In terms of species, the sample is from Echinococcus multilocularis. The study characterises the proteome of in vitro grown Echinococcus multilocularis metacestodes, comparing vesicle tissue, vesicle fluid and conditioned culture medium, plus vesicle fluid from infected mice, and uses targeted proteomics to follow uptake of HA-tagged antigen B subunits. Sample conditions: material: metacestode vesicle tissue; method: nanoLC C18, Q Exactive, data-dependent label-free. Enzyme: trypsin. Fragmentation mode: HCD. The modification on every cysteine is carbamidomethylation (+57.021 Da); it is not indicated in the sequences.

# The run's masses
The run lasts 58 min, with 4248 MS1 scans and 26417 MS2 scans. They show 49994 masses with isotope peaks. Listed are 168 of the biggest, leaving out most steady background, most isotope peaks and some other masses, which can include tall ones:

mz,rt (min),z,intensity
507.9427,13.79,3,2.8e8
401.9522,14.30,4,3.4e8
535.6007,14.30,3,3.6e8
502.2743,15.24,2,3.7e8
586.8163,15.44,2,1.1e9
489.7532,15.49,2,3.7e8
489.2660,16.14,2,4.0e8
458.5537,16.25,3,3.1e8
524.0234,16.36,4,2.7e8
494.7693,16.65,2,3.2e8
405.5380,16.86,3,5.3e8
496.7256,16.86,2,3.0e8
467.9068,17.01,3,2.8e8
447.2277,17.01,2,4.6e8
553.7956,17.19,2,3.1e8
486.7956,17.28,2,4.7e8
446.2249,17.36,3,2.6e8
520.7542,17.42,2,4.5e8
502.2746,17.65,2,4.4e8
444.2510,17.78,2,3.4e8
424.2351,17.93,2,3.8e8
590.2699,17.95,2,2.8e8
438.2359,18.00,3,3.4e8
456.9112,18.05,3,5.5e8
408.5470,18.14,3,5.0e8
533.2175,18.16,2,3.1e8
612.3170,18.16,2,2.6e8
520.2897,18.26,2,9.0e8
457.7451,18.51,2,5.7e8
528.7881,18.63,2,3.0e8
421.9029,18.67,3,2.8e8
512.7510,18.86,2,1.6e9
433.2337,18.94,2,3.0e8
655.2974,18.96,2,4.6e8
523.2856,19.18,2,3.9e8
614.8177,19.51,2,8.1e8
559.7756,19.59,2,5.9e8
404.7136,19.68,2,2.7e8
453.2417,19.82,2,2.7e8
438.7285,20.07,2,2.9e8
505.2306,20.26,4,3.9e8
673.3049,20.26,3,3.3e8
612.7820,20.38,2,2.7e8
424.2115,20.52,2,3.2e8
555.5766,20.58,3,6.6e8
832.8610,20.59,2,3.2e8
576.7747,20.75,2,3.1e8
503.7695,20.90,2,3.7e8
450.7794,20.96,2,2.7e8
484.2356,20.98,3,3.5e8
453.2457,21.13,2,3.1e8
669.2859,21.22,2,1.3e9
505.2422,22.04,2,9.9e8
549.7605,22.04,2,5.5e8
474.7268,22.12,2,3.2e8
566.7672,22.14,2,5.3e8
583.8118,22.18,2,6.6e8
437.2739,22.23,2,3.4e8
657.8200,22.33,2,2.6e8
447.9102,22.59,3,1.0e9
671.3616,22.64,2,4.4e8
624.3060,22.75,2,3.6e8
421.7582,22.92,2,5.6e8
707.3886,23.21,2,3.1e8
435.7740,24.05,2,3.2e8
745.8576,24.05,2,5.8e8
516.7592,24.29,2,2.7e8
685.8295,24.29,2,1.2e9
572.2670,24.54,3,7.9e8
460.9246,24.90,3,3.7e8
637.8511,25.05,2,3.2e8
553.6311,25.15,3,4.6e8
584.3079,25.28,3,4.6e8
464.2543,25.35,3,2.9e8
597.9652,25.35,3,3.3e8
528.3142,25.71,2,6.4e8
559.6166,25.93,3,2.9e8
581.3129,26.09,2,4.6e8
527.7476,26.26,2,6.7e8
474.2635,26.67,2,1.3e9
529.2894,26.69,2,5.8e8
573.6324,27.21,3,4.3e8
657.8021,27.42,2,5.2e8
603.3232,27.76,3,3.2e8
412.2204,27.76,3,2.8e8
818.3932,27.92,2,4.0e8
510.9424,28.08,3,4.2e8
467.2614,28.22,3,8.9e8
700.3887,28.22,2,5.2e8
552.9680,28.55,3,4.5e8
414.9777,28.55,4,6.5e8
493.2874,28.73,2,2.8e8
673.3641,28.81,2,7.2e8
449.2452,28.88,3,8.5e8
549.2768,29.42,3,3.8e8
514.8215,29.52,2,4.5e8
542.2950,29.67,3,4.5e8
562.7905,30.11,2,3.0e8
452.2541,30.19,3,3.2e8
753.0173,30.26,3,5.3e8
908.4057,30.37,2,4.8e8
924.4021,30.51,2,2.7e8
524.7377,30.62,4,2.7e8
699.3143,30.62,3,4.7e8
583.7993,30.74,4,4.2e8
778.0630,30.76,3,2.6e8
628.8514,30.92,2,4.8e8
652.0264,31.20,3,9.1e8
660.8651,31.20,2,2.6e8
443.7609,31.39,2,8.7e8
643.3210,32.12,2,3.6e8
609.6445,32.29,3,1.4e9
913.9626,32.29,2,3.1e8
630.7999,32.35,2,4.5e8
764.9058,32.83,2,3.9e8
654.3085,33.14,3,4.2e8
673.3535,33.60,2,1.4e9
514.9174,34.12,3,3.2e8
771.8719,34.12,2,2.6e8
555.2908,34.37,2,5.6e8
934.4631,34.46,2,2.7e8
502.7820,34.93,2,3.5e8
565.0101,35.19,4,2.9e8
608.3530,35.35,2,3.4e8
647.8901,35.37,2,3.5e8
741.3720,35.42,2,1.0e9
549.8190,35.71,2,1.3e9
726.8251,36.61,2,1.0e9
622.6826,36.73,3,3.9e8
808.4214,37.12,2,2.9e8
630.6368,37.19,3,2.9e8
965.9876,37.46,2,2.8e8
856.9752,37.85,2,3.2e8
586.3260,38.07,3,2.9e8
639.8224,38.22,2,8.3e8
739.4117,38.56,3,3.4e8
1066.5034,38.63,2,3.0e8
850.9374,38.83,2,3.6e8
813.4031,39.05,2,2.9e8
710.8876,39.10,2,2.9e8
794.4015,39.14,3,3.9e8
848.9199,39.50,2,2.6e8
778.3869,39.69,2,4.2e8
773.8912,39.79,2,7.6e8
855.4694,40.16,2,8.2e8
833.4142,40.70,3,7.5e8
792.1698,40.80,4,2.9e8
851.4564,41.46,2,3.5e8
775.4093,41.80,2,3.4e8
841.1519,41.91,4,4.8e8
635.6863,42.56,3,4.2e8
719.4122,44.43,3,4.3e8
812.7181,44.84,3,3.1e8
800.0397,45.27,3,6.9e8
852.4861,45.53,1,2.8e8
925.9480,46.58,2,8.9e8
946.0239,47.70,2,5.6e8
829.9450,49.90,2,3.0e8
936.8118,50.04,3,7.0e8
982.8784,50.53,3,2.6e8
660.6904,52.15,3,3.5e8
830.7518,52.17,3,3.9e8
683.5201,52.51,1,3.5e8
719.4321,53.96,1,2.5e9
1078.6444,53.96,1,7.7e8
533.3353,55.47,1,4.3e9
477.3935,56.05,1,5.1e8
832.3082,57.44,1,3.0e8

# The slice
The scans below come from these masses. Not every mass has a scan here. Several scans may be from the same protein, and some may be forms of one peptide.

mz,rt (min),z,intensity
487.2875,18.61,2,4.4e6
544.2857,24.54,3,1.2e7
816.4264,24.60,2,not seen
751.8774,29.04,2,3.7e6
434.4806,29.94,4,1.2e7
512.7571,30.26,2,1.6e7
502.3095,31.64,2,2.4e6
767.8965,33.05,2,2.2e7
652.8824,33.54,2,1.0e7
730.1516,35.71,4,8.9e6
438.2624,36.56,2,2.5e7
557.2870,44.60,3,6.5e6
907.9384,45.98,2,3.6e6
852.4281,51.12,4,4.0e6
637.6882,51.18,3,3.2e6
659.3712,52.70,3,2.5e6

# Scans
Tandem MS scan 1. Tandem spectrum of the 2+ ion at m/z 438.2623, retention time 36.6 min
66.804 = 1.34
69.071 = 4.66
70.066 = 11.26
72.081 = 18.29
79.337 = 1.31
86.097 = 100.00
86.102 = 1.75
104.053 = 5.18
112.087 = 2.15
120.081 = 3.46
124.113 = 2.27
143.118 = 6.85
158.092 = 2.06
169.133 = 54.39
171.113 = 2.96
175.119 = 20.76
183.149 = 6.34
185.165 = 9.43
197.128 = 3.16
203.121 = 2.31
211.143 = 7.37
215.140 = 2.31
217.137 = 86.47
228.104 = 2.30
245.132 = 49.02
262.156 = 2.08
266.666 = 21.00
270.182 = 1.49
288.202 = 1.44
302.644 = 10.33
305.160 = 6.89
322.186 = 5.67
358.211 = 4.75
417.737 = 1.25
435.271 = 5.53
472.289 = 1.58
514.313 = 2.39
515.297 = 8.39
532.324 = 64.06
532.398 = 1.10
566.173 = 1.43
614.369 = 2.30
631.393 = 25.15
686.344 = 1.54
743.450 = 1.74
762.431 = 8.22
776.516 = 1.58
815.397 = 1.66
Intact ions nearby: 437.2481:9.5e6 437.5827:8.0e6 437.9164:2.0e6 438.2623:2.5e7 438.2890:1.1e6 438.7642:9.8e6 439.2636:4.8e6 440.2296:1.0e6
ID: IMVPLFR
Estimated probability: 0.99
From: Serine/threonine protein phosphatase 2A regulatory subunit (EmuJ_000253800, A0A087W246)
Assigned peaks:
- 70.066: Imm-P
- 72.081: Imm-V
- 86.097: Imm-L/I
- 104.053: Imm-M
- 112.087: Imm-R-NH3
- 120.081: Imm-F
- 158.092: y1-NH3
- 169.133: internal VP-CO
- 175.119: y1
- 183.149: internal PL-CO
- 197.128: internal VP
- 211.143: internal PL
- 217.137: a2
- 245.132: b2
- 266.666: y4++
- 305.160: y2-NH3
- 322.186: y2
- 358.211: internal PLF
- 435.271: y3
- 514.313: y4-H2O
- 515.297: y4-NH3
- 532.324: y4
- 614.369: y5-NH3
- 631.393: y5
- 762.431: y6

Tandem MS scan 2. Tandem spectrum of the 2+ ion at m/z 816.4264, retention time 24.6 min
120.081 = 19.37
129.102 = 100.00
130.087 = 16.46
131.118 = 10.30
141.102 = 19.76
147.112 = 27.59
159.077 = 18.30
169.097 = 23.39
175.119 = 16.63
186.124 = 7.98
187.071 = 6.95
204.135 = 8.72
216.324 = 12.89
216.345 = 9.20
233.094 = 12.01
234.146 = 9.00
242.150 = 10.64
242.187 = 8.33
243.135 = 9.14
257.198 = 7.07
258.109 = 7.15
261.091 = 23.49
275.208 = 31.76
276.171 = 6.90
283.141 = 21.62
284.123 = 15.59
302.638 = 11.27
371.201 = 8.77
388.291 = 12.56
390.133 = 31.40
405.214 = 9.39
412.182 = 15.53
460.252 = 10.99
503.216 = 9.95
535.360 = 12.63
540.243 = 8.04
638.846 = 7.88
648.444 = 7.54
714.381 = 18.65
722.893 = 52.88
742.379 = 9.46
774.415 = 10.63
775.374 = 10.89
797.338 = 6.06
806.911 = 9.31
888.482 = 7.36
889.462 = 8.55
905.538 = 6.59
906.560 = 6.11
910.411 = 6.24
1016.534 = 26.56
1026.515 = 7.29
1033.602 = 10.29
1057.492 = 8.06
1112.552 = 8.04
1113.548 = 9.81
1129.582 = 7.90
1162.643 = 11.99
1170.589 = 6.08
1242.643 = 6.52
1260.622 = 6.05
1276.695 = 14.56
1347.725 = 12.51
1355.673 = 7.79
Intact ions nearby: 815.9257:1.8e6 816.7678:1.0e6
ID: DAPANEQQELFIKK picked at isotope +1
Estimated probability: 0.99
From: Serine/threonine protein phosphatase 2A regulatory subunit (EmuJ_000253800, A0A087W246)
Assigned peaks:
- 120.081: Imm-F
- 129.102: y1-H2O
- 130.087: y1-NH3
- 147.112: y1
- 159.077: a2
- 187.071: b2
- 257.198: y2-H2O
- 275.208: y2
- 283.141: internal PAN
- 284.123: b3
- 388.291: y3
- 412.182: internal PANE
- 535.360: y4
- 540.243: internal PANEQ
- 638.846: y10++
- 648.444: y5
- 714.381: y12-NH3++
- 722.893: y12++
- 806.911: p-H2O++
- 905.538: y7
- 1033.602: y8
- 1162.643: y9
- 1276.695: y10
- 1347.725: y11

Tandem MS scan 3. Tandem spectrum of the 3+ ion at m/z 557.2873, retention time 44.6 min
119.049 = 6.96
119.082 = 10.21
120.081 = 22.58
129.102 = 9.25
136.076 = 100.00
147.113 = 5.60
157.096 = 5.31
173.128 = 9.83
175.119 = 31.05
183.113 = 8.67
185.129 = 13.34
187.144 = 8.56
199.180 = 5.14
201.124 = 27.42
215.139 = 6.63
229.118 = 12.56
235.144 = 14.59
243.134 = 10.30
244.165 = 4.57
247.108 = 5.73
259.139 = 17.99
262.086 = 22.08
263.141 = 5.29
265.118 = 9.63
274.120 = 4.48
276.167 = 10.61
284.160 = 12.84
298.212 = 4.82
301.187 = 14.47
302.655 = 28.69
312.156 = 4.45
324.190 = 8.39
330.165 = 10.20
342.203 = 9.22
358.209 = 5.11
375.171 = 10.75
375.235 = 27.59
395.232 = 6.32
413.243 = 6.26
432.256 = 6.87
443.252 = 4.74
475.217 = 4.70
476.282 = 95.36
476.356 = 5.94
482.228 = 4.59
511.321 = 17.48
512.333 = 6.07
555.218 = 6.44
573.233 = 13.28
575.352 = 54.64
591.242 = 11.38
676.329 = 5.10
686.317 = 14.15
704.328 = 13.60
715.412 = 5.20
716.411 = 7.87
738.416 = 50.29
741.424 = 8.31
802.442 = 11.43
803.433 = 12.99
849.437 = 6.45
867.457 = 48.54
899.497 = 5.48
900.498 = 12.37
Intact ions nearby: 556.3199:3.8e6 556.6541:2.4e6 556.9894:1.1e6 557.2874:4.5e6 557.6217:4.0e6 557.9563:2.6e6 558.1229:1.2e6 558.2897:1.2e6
ID: TCLSELVEYVTVTR
Estimated probability: 0.99
From: Serine/threonine protein phosphatase 2A regulatory subunit (EmuJ_000253800, A0A087W246)
Assigned peaks:
- 136.076: Imm-Y
- 173.128: internal LS-CO
- 175.119: y1
- 183.113: internal LS-H2O
- 201.124: internal LS
- 215.139: internal EL-CO
- 235.144: internal YV-CO
- 243.134: internal EL
- 259.139: y2-NH3
- 262.086: b2
- 263.141: internal YV
- 274.120: internal CL
- 276.167: y2
- 312.156: internal LSE-H2O
- 330.165: internal LSE
- 358.209: y3-NH3
- 375.171: b3
- 375.235: y3
- 443.252: internal LSEL
- 476.282: y4
- 573.233: b5-H2O
- 575.352: y5
- 591.242: b5
- 676.329: a6
- 686.317: b6-H2O
- 704.328: b6
- 738.416: y6
- 867.457: y7
Probably mixed in: EVLALLEPSGFPIGPK (3+), giving y1 147.113, b2 229.118, y2 244.165, y3 301.187, b3 342.203, b4 413.243, y5 511.321, y7 715.412, y8 802.442, y9 899.497

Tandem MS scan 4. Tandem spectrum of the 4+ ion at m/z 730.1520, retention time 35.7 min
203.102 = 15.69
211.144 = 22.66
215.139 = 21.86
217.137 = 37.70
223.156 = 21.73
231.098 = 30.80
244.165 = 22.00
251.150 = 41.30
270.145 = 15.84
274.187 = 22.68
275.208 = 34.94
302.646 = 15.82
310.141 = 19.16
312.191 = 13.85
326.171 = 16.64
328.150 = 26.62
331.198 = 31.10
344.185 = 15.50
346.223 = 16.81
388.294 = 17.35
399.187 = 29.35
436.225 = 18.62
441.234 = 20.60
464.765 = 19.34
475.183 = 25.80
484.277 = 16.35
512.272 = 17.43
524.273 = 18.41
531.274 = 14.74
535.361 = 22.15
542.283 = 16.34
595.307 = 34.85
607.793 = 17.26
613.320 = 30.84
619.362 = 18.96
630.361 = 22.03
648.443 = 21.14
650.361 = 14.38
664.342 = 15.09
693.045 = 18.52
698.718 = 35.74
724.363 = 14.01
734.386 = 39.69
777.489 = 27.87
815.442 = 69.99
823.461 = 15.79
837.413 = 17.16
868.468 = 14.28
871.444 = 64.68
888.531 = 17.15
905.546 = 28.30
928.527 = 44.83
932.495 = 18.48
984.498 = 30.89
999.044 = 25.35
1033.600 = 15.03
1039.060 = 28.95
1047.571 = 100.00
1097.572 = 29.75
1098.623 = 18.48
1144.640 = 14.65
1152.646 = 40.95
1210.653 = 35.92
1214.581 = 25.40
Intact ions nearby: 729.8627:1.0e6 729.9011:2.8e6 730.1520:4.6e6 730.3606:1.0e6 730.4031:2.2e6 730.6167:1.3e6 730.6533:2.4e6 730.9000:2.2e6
ID: APTELTPLPPLRDAPANEQQELFIKK picked at isotope +1
Estimated probability: 0.99
From: Serine/threonine protein phosphatase 2A regulatory subunit (EmuJ_000253800, A0A087W246)
Assigned peaks:
- 270.145: b3
- 275.208: y2
- 310.141: internal PTE-H2O
- 312.191: internal LTP
- 328.150: internal PTE
- 388.294: y3
- 399.187: b4
- 441.234: internal PTEL
- 484.277: a5
- 512.272: b5
- 535.361: y4
- 542.283: internal PTELT
- 595.307: b6-H2O
- 613.320: b6
- 648.443: y5
- 650.361: internal PPLRDA
- 698.718: y18+++
- 777.489: y6
- 823.461: b8
- 905.546: y7
- 999.044: y17++
- 1033.600: y8
- 1039.060: y18-NH3++
- 1047.571: y18++
- 1144.640: y9-H2O
- 1152.646: y20++

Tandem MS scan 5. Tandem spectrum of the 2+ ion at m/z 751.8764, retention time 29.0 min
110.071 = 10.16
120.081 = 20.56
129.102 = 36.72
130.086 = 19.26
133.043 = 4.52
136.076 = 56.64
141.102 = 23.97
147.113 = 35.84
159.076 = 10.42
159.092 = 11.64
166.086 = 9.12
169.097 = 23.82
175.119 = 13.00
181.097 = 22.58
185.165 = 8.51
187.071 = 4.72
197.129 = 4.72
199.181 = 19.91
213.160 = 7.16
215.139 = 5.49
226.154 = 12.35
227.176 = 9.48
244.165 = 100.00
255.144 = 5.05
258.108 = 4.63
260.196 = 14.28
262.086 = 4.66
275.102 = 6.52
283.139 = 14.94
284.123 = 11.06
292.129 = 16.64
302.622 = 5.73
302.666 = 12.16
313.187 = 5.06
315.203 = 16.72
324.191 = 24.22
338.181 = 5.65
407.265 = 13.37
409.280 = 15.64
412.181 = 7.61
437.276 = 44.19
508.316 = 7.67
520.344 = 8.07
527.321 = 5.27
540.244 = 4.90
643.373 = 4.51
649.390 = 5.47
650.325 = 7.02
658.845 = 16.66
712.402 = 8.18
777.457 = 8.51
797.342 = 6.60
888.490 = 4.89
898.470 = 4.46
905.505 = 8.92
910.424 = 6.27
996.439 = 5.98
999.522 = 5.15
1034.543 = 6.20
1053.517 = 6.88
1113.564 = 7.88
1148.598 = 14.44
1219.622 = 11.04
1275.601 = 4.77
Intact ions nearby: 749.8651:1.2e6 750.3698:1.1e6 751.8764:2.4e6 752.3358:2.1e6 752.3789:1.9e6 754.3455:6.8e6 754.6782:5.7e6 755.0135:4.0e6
ID: DAPANEQQELFIK
Estimated probability: 0.99
From: Serine/threonine protein phosphatase 2A regulatory subunit (EmuJ_000253800, A0A087W246)
Assigned peaks:
- 120.081: Imm-F
- 129.102: y1-H2O
- 130.086: y1-NH3
- 147.113: y1
- 159.076: a2
- 187.071: b2
- 260.196: y2
- 283.139: internal PAN
- 284.123: b3
- 407.265: y3
- 412.181: internal PANE
- 520.344: y4
- 540.244: internal PANEQ
- 649.390: y5
- 650.325: y11-NH3++
- 658.845: y11++
- 777.457: y6
- 888.490: y7-NH3
- 905.505: y7
- 1034.543: y8
- 1148.598: y9
- 1219.622: y10

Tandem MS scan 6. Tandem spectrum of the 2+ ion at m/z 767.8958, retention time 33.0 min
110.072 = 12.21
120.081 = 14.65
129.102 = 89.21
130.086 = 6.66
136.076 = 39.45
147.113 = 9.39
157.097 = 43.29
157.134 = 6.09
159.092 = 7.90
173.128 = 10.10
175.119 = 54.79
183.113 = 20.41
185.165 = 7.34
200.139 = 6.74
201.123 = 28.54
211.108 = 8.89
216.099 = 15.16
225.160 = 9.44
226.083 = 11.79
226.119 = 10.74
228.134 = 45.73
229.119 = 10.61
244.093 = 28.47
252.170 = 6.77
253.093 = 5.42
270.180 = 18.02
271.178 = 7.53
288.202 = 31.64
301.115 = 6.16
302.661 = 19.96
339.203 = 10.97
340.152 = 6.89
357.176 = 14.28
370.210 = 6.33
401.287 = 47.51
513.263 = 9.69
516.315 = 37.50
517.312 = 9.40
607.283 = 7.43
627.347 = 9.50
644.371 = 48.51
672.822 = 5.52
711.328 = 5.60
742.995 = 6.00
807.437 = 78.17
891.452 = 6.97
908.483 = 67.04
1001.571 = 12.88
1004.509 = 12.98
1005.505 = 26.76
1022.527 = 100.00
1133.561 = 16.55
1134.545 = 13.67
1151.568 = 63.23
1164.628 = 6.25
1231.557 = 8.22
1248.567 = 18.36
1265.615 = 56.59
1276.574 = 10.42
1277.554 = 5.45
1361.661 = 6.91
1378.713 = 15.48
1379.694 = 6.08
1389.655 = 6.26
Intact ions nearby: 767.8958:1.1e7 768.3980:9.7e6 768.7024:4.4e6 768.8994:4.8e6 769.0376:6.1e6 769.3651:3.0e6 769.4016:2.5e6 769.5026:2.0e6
ID: GVLNENTYQDIIR
Estimated probability: 0.99
From: Serine/threonine protein phosphatase 2A regulatory subunit (EmuJ_000253800, A0A087W246)
Assigned peaks:
- 129.102: a2
- 136.076: Imm-Y
- 157.097: b2
- 175.119: y1
- 200.139: internal LN-CO
- 201.123: internal DI-CO
- 216.099: internal NT
- 226.083: internal NE-H2O
- 228.134: internal LN
- 229.119: internal DI
- 244.093: internal NE
- 252.170: b3-H2O
- 270.180: b3
- 271.178: y2-NH3
- 288.202: y2
- 357.176: internal LNE
- 401.287: y3
- 513.263: b5
- 516.315: y4
- 627.347: y5-NH3
- 644.371: y5
- 711.328: b7-NH3
- 807.437: y6
- 891.452: y7-NH3
- 908.483: y7
- 1004.509: y8-H2O
- 1005.505: y8-NH3
- 1022.527: y8
- 1133.561: y9-H2O
- 1134.545: y9-NH3
- 1151.568: y9
- 1265.615: y10
- 1361.661: y11-NH3

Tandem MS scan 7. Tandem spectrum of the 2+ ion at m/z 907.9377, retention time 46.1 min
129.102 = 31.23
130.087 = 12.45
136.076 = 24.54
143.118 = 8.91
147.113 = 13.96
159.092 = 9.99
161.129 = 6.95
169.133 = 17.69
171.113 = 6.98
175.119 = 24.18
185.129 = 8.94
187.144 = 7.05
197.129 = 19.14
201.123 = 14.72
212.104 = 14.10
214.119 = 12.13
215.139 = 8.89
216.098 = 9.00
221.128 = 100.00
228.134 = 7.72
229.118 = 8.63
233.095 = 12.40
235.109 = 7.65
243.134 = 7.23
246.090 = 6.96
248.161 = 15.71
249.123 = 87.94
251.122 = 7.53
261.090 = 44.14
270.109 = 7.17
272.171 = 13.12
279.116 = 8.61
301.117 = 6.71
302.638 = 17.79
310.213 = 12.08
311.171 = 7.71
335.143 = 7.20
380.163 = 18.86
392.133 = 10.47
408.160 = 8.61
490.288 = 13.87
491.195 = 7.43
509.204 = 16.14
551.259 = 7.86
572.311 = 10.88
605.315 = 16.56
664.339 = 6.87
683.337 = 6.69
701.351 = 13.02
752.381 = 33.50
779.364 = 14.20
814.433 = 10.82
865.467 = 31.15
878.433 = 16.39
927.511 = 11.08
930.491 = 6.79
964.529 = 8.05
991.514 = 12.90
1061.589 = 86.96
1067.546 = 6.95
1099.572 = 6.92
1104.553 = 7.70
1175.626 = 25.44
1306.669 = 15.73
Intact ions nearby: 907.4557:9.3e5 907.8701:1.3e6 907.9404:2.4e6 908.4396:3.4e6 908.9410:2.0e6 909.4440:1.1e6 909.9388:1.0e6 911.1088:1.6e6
ID: TFMEMNPVLFDELTK
Estimated probability: 0.99
From: Serine/threonine protein phosphatase 2A regulatory subunit (EmuJ_000253800, A0A087W246)
Assigned peaks:
- 129.102: y1-H2O
- 130.087: y1-NH3
- 147.113: y1
- 169.133: internal PV-CO
- 187.144: internal LT-CO
- 197.129: internal PV
- 212.104: internal NP
- 215.139: internal LT
- 221.128: a2
- 233.095: internal ME-CO
- 243.134: internal EL
- 246.090: internal MN
- 248.161: y2
- 249.123: b2
- 251.122: internal FM-CO
- 261.090: internal ME
- 279.116: internal FM
- 310.213: internal PVL
- 311.171: internal NPV
- 380.163: b3
- 392.133: internal MEM
- 408.160: internal FME
- 490.288: y4
- 491.195: b4-H2O
- 509.204: b4
- 572.311: internal PVLFD
- 605.315: y5
- 701.351: internal PVLFDE
- 752.381: y6
- 865.467: y7
- 964.529: y8
- 1061.589: y9
- 1175.626: y10
- 1306.669: y11

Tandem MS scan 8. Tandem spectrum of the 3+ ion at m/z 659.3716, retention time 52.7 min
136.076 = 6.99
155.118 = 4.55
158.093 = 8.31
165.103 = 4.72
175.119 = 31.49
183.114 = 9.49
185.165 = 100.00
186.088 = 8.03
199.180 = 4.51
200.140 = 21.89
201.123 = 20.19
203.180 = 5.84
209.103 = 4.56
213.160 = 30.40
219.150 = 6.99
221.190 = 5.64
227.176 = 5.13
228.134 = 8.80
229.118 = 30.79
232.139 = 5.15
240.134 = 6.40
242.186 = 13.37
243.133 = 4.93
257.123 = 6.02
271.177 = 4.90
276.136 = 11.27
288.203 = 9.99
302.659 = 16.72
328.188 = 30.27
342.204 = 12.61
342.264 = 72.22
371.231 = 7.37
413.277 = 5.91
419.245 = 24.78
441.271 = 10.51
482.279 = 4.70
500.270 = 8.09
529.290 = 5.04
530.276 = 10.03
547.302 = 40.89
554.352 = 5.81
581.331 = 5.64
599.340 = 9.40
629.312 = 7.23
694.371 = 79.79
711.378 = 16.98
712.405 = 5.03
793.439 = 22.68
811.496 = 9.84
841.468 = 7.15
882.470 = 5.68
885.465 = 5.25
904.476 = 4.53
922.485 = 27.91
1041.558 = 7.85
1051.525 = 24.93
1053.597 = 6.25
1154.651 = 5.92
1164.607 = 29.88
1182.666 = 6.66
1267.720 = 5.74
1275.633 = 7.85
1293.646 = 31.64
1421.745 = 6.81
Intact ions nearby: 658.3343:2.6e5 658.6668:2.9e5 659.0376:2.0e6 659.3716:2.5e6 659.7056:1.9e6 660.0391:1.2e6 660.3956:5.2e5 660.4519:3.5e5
ID: LVDLLKELEEVFQMLR picked at isotope +1
Estimated probability: 0.99
From: Antigen B (EmAgB8/1, Q867W3)
Assigned peaks:
- 158.093: y1-NH3
- 175.119: y1
- 185.165: a2
- 199.180: internal LL-CO
- 201.123: internal DL-CO
- 213.160: b2
- 227.176: internal LL
- 229.118: internal DL
- 242.186: internal LK
- 243.133: internal EL
- 271.177: y2-NH3
- 276.136: internal FQ
- 288.203: y2
- 328.188: b3
- 342.204: internal DLL
- 371.231: internal LKE
- 413.277: a4
- 419.245: y3
- 441.271: b4
- 500.270: internal KELE
- 529.290: y4-H2O
- 530.276: y4-NH3
- 547.302: y4
- 554.352: b5
- 694.371: y5
- 711.378: y11++
- 793.439: y6
- 811.496: b7
- 904.476: y7-H2O
- 922.485: y7
- 1051.525: y8
- 1164.607: y9
- 1182.666: b10
- 1275.633: y10-H2O
- 1293.646: y10
- 1421.745: y11

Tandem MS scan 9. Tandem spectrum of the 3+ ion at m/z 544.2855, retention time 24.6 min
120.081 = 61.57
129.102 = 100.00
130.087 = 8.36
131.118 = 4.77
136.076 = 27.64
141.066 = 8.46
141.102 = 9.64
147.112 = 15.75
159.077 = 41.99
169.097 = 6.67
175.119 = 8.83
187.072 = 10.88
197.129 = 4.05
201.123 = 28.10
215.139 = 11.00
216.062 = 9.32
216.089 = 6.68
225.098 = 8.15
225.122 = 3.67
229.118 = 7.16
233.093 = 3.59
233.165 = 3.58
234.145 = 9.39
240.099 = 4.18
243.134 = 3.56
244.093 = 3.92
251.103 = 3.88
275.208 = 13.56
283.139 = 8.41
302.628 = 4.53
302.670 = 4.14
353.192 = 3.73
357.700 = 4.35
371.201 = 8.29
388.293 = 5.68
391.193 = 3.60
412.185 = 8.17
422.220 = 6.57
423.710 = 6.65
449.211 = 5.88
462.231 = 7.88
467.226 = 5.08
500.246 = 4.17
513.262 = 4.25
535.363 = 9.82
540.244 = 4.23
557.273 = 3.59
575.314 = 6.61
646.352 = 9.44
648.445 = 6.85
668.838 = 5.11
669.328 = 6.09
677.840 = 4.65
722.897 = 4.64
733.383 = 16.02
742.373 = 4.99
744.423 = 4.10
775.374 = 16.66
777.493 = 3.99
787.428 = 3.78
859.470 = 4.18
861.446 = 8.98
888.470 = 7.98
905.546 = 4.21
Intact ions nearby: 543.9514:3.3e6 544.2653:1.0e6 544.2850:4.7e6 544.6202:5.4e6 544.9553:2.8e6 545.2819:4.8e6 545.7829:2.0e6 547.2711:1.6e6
Relative to scan 5, this peptide measures about 128.10 Da heavier. Recurring here: scan 5's b2 and y1. Shifted by that mass: that scan's y2 to 388.293 (y3 here), y3 to 535.363 (y4 here), y4 to 648.445 (y5 here), y5 to 777.493 (y6 here), y6 to 905.546 (y7 here).
ID: DAPANEQQELFIKK
Estimated probability: 0.99
From: Serine/threonine protein phosphatase 2A regulatory subunit (EmuJ_000253800, A0A087W246)
Assigned peaks:
- 120.081: Imm-F
- 129.102: y1-H2O
- 130.087: y1-NH3
- 147.112: y1
- 159.077: a2
- 187.072: b2
- 275.208: y2
- 283.139: internal PAN
- 388.293: y3
- 412.185: internal PANE
- 535.363: y4
- 540.244: internal PANEQ
- 648.445: y5
- 722.897: y12++
- 777.493: y6
- 905.546: y7

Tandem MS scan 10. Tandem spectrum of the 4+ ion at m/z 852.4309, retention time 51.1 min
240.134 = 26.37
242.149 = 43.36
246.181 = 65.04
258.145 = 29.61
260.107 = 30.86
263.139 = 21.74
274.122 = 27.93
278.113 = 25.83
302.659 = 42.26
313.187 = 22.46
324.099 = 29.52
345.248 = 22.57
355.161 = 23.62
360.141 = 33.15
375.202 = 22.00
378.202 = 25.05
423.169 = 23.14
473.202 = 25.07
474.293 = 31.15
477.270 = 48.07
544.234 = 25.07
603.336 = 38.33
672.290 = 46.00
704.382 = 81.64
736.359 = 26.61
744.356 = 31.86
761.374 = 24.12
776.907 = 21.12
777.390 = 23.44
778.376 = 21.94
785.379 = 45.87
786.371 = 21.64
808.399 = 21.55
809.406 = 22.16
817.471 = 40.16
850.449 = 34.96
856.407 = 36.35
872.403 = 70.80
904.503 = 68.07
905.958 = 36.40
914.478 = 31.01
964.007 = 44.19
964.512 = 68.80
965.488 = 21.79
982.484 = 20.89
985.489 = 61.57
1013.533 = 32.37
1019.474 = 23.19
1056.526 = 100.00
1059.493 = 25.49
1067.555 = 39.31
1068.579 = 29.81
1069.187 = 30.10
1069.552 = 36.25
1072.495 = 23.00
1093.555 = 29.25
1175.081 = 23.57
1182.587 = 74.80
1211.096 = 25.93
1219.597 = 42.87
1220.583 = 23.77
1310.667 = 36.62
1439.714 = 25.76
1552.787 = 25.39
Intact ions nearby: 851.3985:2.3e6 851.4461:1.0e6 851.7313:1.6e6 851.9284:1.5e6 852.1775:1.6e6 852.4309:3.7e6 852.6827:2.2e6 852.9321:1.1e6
ID: SLGMFHAQLAYCVVQFLEKDYSLTEEVVK picked at isotope +2
Estimated probability: 0.99
From: Serine/threonine protein phosphatase 2A regulatory subunit (EmuJ_000253800, A0A087W246)
Assigned peaks:
- 240.134: b3-H2O
- 242.149: internal QL
- 246.181: y2
- 258.145: b3
- 260.107: internal CV
- 313.187: internal AQL
- 324.099: internal YC
- 345.248: y3
- 360.141: internal TEE
- 375.202: internal VQF
- 423.169: internal YCV
- 474.293: y4
- 603.336: y5
- 704.382: y6
- 744.356: b7
- 776.907: y13++
- 817.471: y7
- 850.449: y14++
- 872.403: b8
- 904.503: y8
- 905.958: y15-NH3++
- 914.478: y15++
- 964.007: y16++
- 964.512: y16++ isotope
- 985.489: b9
- 1013.533: y17++
- 1056.526: b10
- 1067.555: y9
- 1093.555: y18++
- 1175.081: y19++
- 1182.587: y10
- 1219.597: b11
- 1310.667: y11
- 1439.714: y12
- 1552.787: y13

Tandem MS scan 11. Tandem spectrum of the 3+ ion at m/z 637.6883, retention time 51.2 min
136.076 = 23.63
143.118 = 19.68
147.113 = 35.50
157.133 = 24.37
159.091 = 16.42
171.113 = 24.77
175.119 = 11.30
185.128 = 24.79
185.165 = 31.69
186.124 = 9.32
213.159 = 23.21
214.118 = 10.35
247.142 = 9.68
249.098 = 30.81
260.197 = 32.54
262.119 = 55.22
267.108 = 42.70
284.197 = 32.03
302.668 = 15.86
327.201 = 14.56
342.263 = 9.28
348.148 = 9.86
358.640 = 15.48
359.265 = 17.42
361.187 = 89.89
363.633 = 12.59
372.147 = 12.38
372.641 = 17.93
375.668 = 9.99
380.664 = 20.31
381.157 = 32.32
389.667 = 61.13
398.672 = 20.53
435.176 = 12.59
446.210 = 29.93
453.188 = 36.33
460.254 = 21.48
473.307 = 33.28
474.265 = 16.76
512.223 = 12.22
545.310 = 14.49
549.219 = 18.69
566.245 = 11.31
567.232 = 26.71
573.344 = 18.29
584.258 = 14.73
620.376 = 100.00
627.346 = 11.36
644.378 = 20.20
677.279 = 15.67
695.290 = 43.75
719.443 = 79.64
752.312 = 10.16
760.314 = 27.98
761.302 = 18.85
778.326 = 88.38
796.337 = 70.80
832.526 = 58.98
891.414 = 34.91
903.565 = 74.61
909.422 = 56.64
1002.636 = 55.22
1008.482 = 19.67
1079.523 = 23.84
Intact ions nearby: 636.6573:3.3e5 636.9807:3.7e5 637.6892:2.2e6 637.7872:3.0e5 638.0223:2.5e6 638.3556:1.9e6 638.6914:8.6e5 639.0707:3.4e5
ID: EHWNQTIVALVFNVLK
Estimated probability: 0.99
From: Serine/threonine protein phosphatase 2A regulatory subunit (EmuJ_000253800, A0A087W246)
Assigned peaks:
- 143.118: internal VA-CO
- 147.113: y1
- 157.133: internal AL-CO
- 159.091: Imm-W
- 171.113: internal VA
- 185.128: internal AL
- 185.165: internal IV-CO
- 186.124: internal NV-CO
- 213.159: internal IV
- 214.118: internal NV
- 247.142: internal VF
- 249.098: b2-H2O
- 260.197: y2
- 262.119: internal FN
- 267.108: b2
- 284.197: internal IVA
- 327.201: internal NVL
- 348.148: b5++
- 359.265: y3
- 361.187: internal VFN
- 389.667: b6-H2O++
- 398.672: b6++
- 435.176: b3-H2O
- 446.210: b7-H2O++
- 453.188: b3
- 460.254: internal VFNV
- 473.307: y4
- 549.219: b4-H2O
- 566.245: internal HWNQ
- 567.232: b4
- 620.376: y5
- 677.279: b5-H2O
- 695.290: b5
- 719.443: y6
- 778.326: b6-H2O
- 796.337: b6
- 832.526: y7
- 891.414: b7-H2O
- 903.565: y8
- 909.422: b7
- 1002.636: y9
- 1008.482: b8
- 1079.523: b9

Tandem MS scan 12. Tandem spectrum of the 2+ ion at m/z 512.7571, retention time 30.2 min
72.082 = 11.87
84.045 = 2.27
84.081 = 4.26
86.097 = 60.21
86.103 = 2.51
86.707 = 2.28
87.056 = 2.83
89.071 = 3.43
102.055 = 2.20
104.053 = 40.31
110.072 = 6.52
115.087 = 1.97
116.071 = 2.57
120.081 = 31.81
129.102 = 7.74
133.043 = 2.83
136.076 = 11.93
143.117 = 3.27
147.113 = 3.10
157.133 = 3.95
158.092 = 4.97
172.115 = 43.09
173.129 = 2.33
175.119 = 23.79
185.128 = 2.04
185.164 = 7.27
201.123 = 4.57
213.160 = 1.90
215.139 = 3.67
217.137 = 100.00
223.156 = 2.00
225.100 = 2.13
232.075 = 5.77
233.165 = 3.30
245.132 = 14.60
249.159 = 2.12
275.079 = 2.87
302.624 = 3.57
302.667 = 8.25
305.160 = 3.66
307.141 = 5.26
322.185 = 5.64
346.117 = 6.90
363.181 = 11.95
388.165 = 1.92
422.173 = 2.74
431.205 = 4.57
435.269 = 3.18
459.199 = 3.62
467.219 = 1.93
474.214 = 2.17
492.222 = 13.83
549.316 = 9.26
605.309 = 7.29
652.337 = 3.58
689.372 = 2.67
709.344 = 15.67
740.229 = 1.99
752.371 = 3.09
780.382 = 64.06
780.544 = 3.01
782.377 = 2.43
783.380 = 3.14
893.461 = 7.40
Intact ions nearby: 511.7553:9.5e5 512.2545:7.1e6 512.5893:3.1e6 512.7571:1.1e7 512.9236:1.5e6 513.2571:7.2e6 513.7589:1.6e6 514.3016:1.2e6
ID: MIACNIFR
Estimated probability: 0.99
From: Serine/threonine protein phosphatase 2A regulatory subunit (EmuJ_000253800, A0A087W246)
Assigned peaks:
- 86.097: Imm-L/I
- 87.056: Imm-N
- 104.053: Imm-M
- 120.081: Imm-F
- 133.043: Imm-C(cam)
- 157.133: internal IA-CO
- 158.092: y1-NH3
- 175.119: y1
- 185.128: internal IA
- 217.137: a2
- 232.075: internal AC
- 245.132: b2
- 275.079: internal CN
- 305.160: y2-NH3
- 322.185: y2
- 346.117: internal ACN
- 388.165: internal CNI
- 435.269: y3
- 459.199: internal IACN
- 549.316: y4
- 709.344: y5
- 780.382: y6
- 893.461: y7

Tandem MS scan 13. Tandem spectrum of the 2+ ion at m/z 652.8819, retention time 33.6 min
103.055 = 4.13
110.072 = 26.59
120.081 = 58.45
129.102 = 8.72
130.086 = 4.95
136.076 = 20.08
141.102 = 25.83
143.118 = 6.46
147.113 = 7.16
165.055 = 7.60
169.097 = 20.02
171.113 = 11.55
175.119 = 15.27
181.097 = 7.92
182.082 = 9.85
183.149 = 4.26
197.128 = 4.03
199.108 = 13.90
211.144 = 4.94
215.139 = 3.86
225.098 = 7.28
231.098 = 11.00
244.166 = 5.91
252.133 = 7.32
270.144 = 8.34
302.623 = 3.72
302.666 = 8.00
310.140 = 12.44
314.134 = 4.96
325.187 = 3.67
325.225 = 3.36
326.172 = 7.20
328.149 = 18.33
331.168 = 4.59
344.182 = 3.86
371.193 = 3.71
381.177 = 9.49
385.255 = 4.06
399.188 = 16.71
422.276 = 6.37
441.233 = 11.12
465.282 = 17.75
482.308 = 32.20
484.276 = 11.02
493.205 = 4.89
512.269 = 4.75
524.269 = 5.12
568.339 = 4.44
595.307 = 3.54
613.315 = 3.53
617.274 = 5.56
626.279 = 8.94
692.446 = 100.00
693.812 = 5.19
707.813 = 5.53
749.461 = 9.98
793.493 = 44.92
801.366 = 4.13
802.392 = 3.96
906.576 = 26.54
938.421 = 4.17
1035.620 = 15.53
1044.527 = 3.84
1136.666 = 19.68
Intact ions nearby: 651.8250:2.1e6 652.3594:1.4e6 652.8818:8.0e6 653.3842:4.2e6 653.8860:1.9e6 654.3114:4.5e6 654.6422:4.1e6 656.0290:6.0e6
ID: APTELTPLPPLR
Estimated probability: 0.99
From: Serine/threonine protein phosphatase 2A regulatory subunit (EmuJ_000253800, A0A087W246)
Assigned peaks:
- 141.102: a2
- 169.097: b2
- 171.113: internal PT-CO
- 175.119: y1
- 181.097: internal PT-H2O
- 183.149: internal PL-CO
- 197.128: internal LT-H2O
- 199.108: internal PT
- 211.144: internal PL
- 215.139: internal LT
- 231.098: internal TE
- 252.133: b3-H2O
- 270.144: b3
- 310.140: internal PTE-H2O
- 326.172: internal TEL-H2O
- 328.149: internal PTE
- 344.182: internal TEL
- 371.193: a4
- 381.177: b4-H2O
- 385.255: y3
- 399.188: b4
- 441.233: internal PTEL
- 465.282: y4-NH3
- 482.308: y4
- 484.276: a5
- 512.269: b5
- 595.307: b6-H2O
- 613.315: b6
- 692.446: y6
- 793.493: y7
- 906.576: y8
- 1035.620: y9
- 1136.666: y10

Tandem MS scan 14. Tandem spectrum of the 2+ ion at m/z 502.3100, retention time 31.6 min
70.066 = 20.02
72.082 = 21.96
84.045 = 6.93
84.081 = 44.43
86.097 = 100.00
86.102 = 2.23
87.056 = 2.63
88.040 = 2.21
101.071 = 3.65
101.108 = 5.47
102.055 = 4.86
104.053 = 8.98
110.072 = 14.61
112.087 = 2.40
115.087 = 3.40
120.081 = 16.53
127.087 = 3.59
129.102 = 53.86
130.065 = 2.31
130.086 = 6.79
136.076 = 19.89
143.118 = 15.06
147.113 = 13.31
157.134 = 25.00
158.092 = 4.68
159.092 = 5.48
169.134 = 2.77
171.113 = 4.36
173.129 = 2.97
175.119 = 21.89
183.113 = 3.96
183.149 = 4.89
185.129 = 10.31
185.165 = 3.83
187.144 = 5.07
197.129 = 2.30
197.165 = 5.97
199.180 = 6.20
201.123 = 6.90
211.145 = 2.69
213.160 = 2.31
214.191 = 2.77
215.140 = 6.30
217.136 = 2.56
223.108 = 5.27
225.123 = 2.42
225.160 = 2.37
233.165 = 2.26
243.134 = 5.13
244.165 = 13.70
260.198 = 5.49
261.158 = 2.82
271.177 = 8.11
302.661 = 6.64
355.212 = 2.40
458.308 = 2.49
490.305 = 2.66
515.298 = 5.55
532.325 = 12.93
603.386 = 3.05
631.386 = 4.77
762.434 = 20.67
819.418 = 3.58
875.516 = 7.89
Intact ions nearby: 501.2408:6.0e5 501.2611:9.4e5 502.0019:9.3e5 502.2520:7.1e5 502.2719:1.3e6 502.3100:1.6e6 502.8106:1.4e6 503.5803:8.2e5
Against scan 1, the neutral mass is about 128.10 Da heavier. Shared peaks include that scan's y1, y4, y5 and y6.
ID: KIMVPLFR
Estimated probability: 0.95
From: Serine/threonine protein phosphatase 2A regulatory subunit (EmuJ_000253800, A0A087W246)
Assigned peaks:
- 70.066: Imm-P
- 72.082: Imm-V
- 84.081: Imm-K-NH3
- 86.097: Imm-L/I
- 101.108: a1
- 104.053: Imm-M
- 112.087: Imm-R-NH3
- 120.081: Imm-F
- 158.092: y1-NH3
- 169.134: internal VP-CO
- 175.119: y1
- 183.149: internal PL-CO
- 197.129: internal VP
- 211.145: internal PL
- 214.191: a2
- 225.160: b2-NH3
- 233.165: internal LF-CO
- 261.158: internal LF
- 355.212: b3-H2O
- 515.298: y4-NH3
- 532.325: y4
- 631.386: y5
- 762.434: y6
- 875.516: y7

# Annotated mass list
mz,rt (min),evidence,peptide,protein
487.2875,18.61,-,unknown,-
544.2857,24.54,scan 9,DAPANEQQELFIKK,Serine/threonine protein phosphatase 2A regulatory subunit (A0A087W246)
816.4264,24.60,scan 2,DAPANEQQELFIKK picked at isotope +1,Serine/threonine protein phosphatase 2A regulatory subunit (A0A087W246)
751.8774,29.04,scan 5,DAPANEQQELFIK,Serine/threonine protein phosphatase 2A regulatory subunit (A0A087W246)
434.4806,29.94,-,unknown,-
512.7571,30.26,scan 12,MIACNIFR,Serine/threonine protein phosphatase 2A regulatory subunit (A0A087W246)
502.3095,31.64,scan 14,KIMVPLFR,Serine/threonine protein phosphatase 2A regulatory subunit (A0A087W246)
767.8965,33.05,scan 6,GVLNENTYQDIIR,Serine/threonine protein phosphatase 2A regulatory subunit (A0A087W246)
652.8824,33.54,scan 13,APTELTPLPPLR,Serine/threonine protein phosphatase 2A regulatory subunit (A0A087W246)
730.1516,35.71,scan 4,APTELTPLPPLRDAPANEQQELFIKK picked at isotope +1,Serine/threonine protein phosphatase 2A regulatory subunit (A0A087W246)
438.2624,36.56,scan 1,IMVPLFR,Serine/threonine protein phosphatase 2A regulatory subunit (A0A087W246)
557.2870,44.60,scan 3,TCLSELVEYVTVTR,Serine/threonine protein phosphatase 2A regulatory subunit (A0A087W246)
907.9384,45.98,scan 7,TFMEMNPVLFDELTK,Serine/threonine protein phosphatase 2A regulatory subunit (A0A087W246)
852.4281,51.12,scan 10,SLGMFHAQLAYCVVQFLEKDYSLTEEVVK picked at isotope +2,Serine/threonine protein phosphatase 2A regulatory subunit (A0A087W246)
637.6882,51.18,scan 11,EHWNQTIVALVFNVLK,Serine/threonine protein phosphatase 2A regulatory subunit (A0A087W246)
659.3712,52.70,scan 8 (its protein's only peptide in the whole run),LVDLLKELEEVFQMLR picked at isotope +1,EmAgB8/1 (rests on one peptide)

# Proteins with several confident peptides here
- Scans 1, 2, 3, 4, 5, 6, 7, 9, 10, 11, 12, 13 and 14: 12 peptides of Serine/threonine protein phosphatase 2A regulatory subunit (EmuJ_000253800, A0A087W246). These scans cover residues 31-56, 81-115, 266-294, 329-336 and 387-417 of its 510 residues.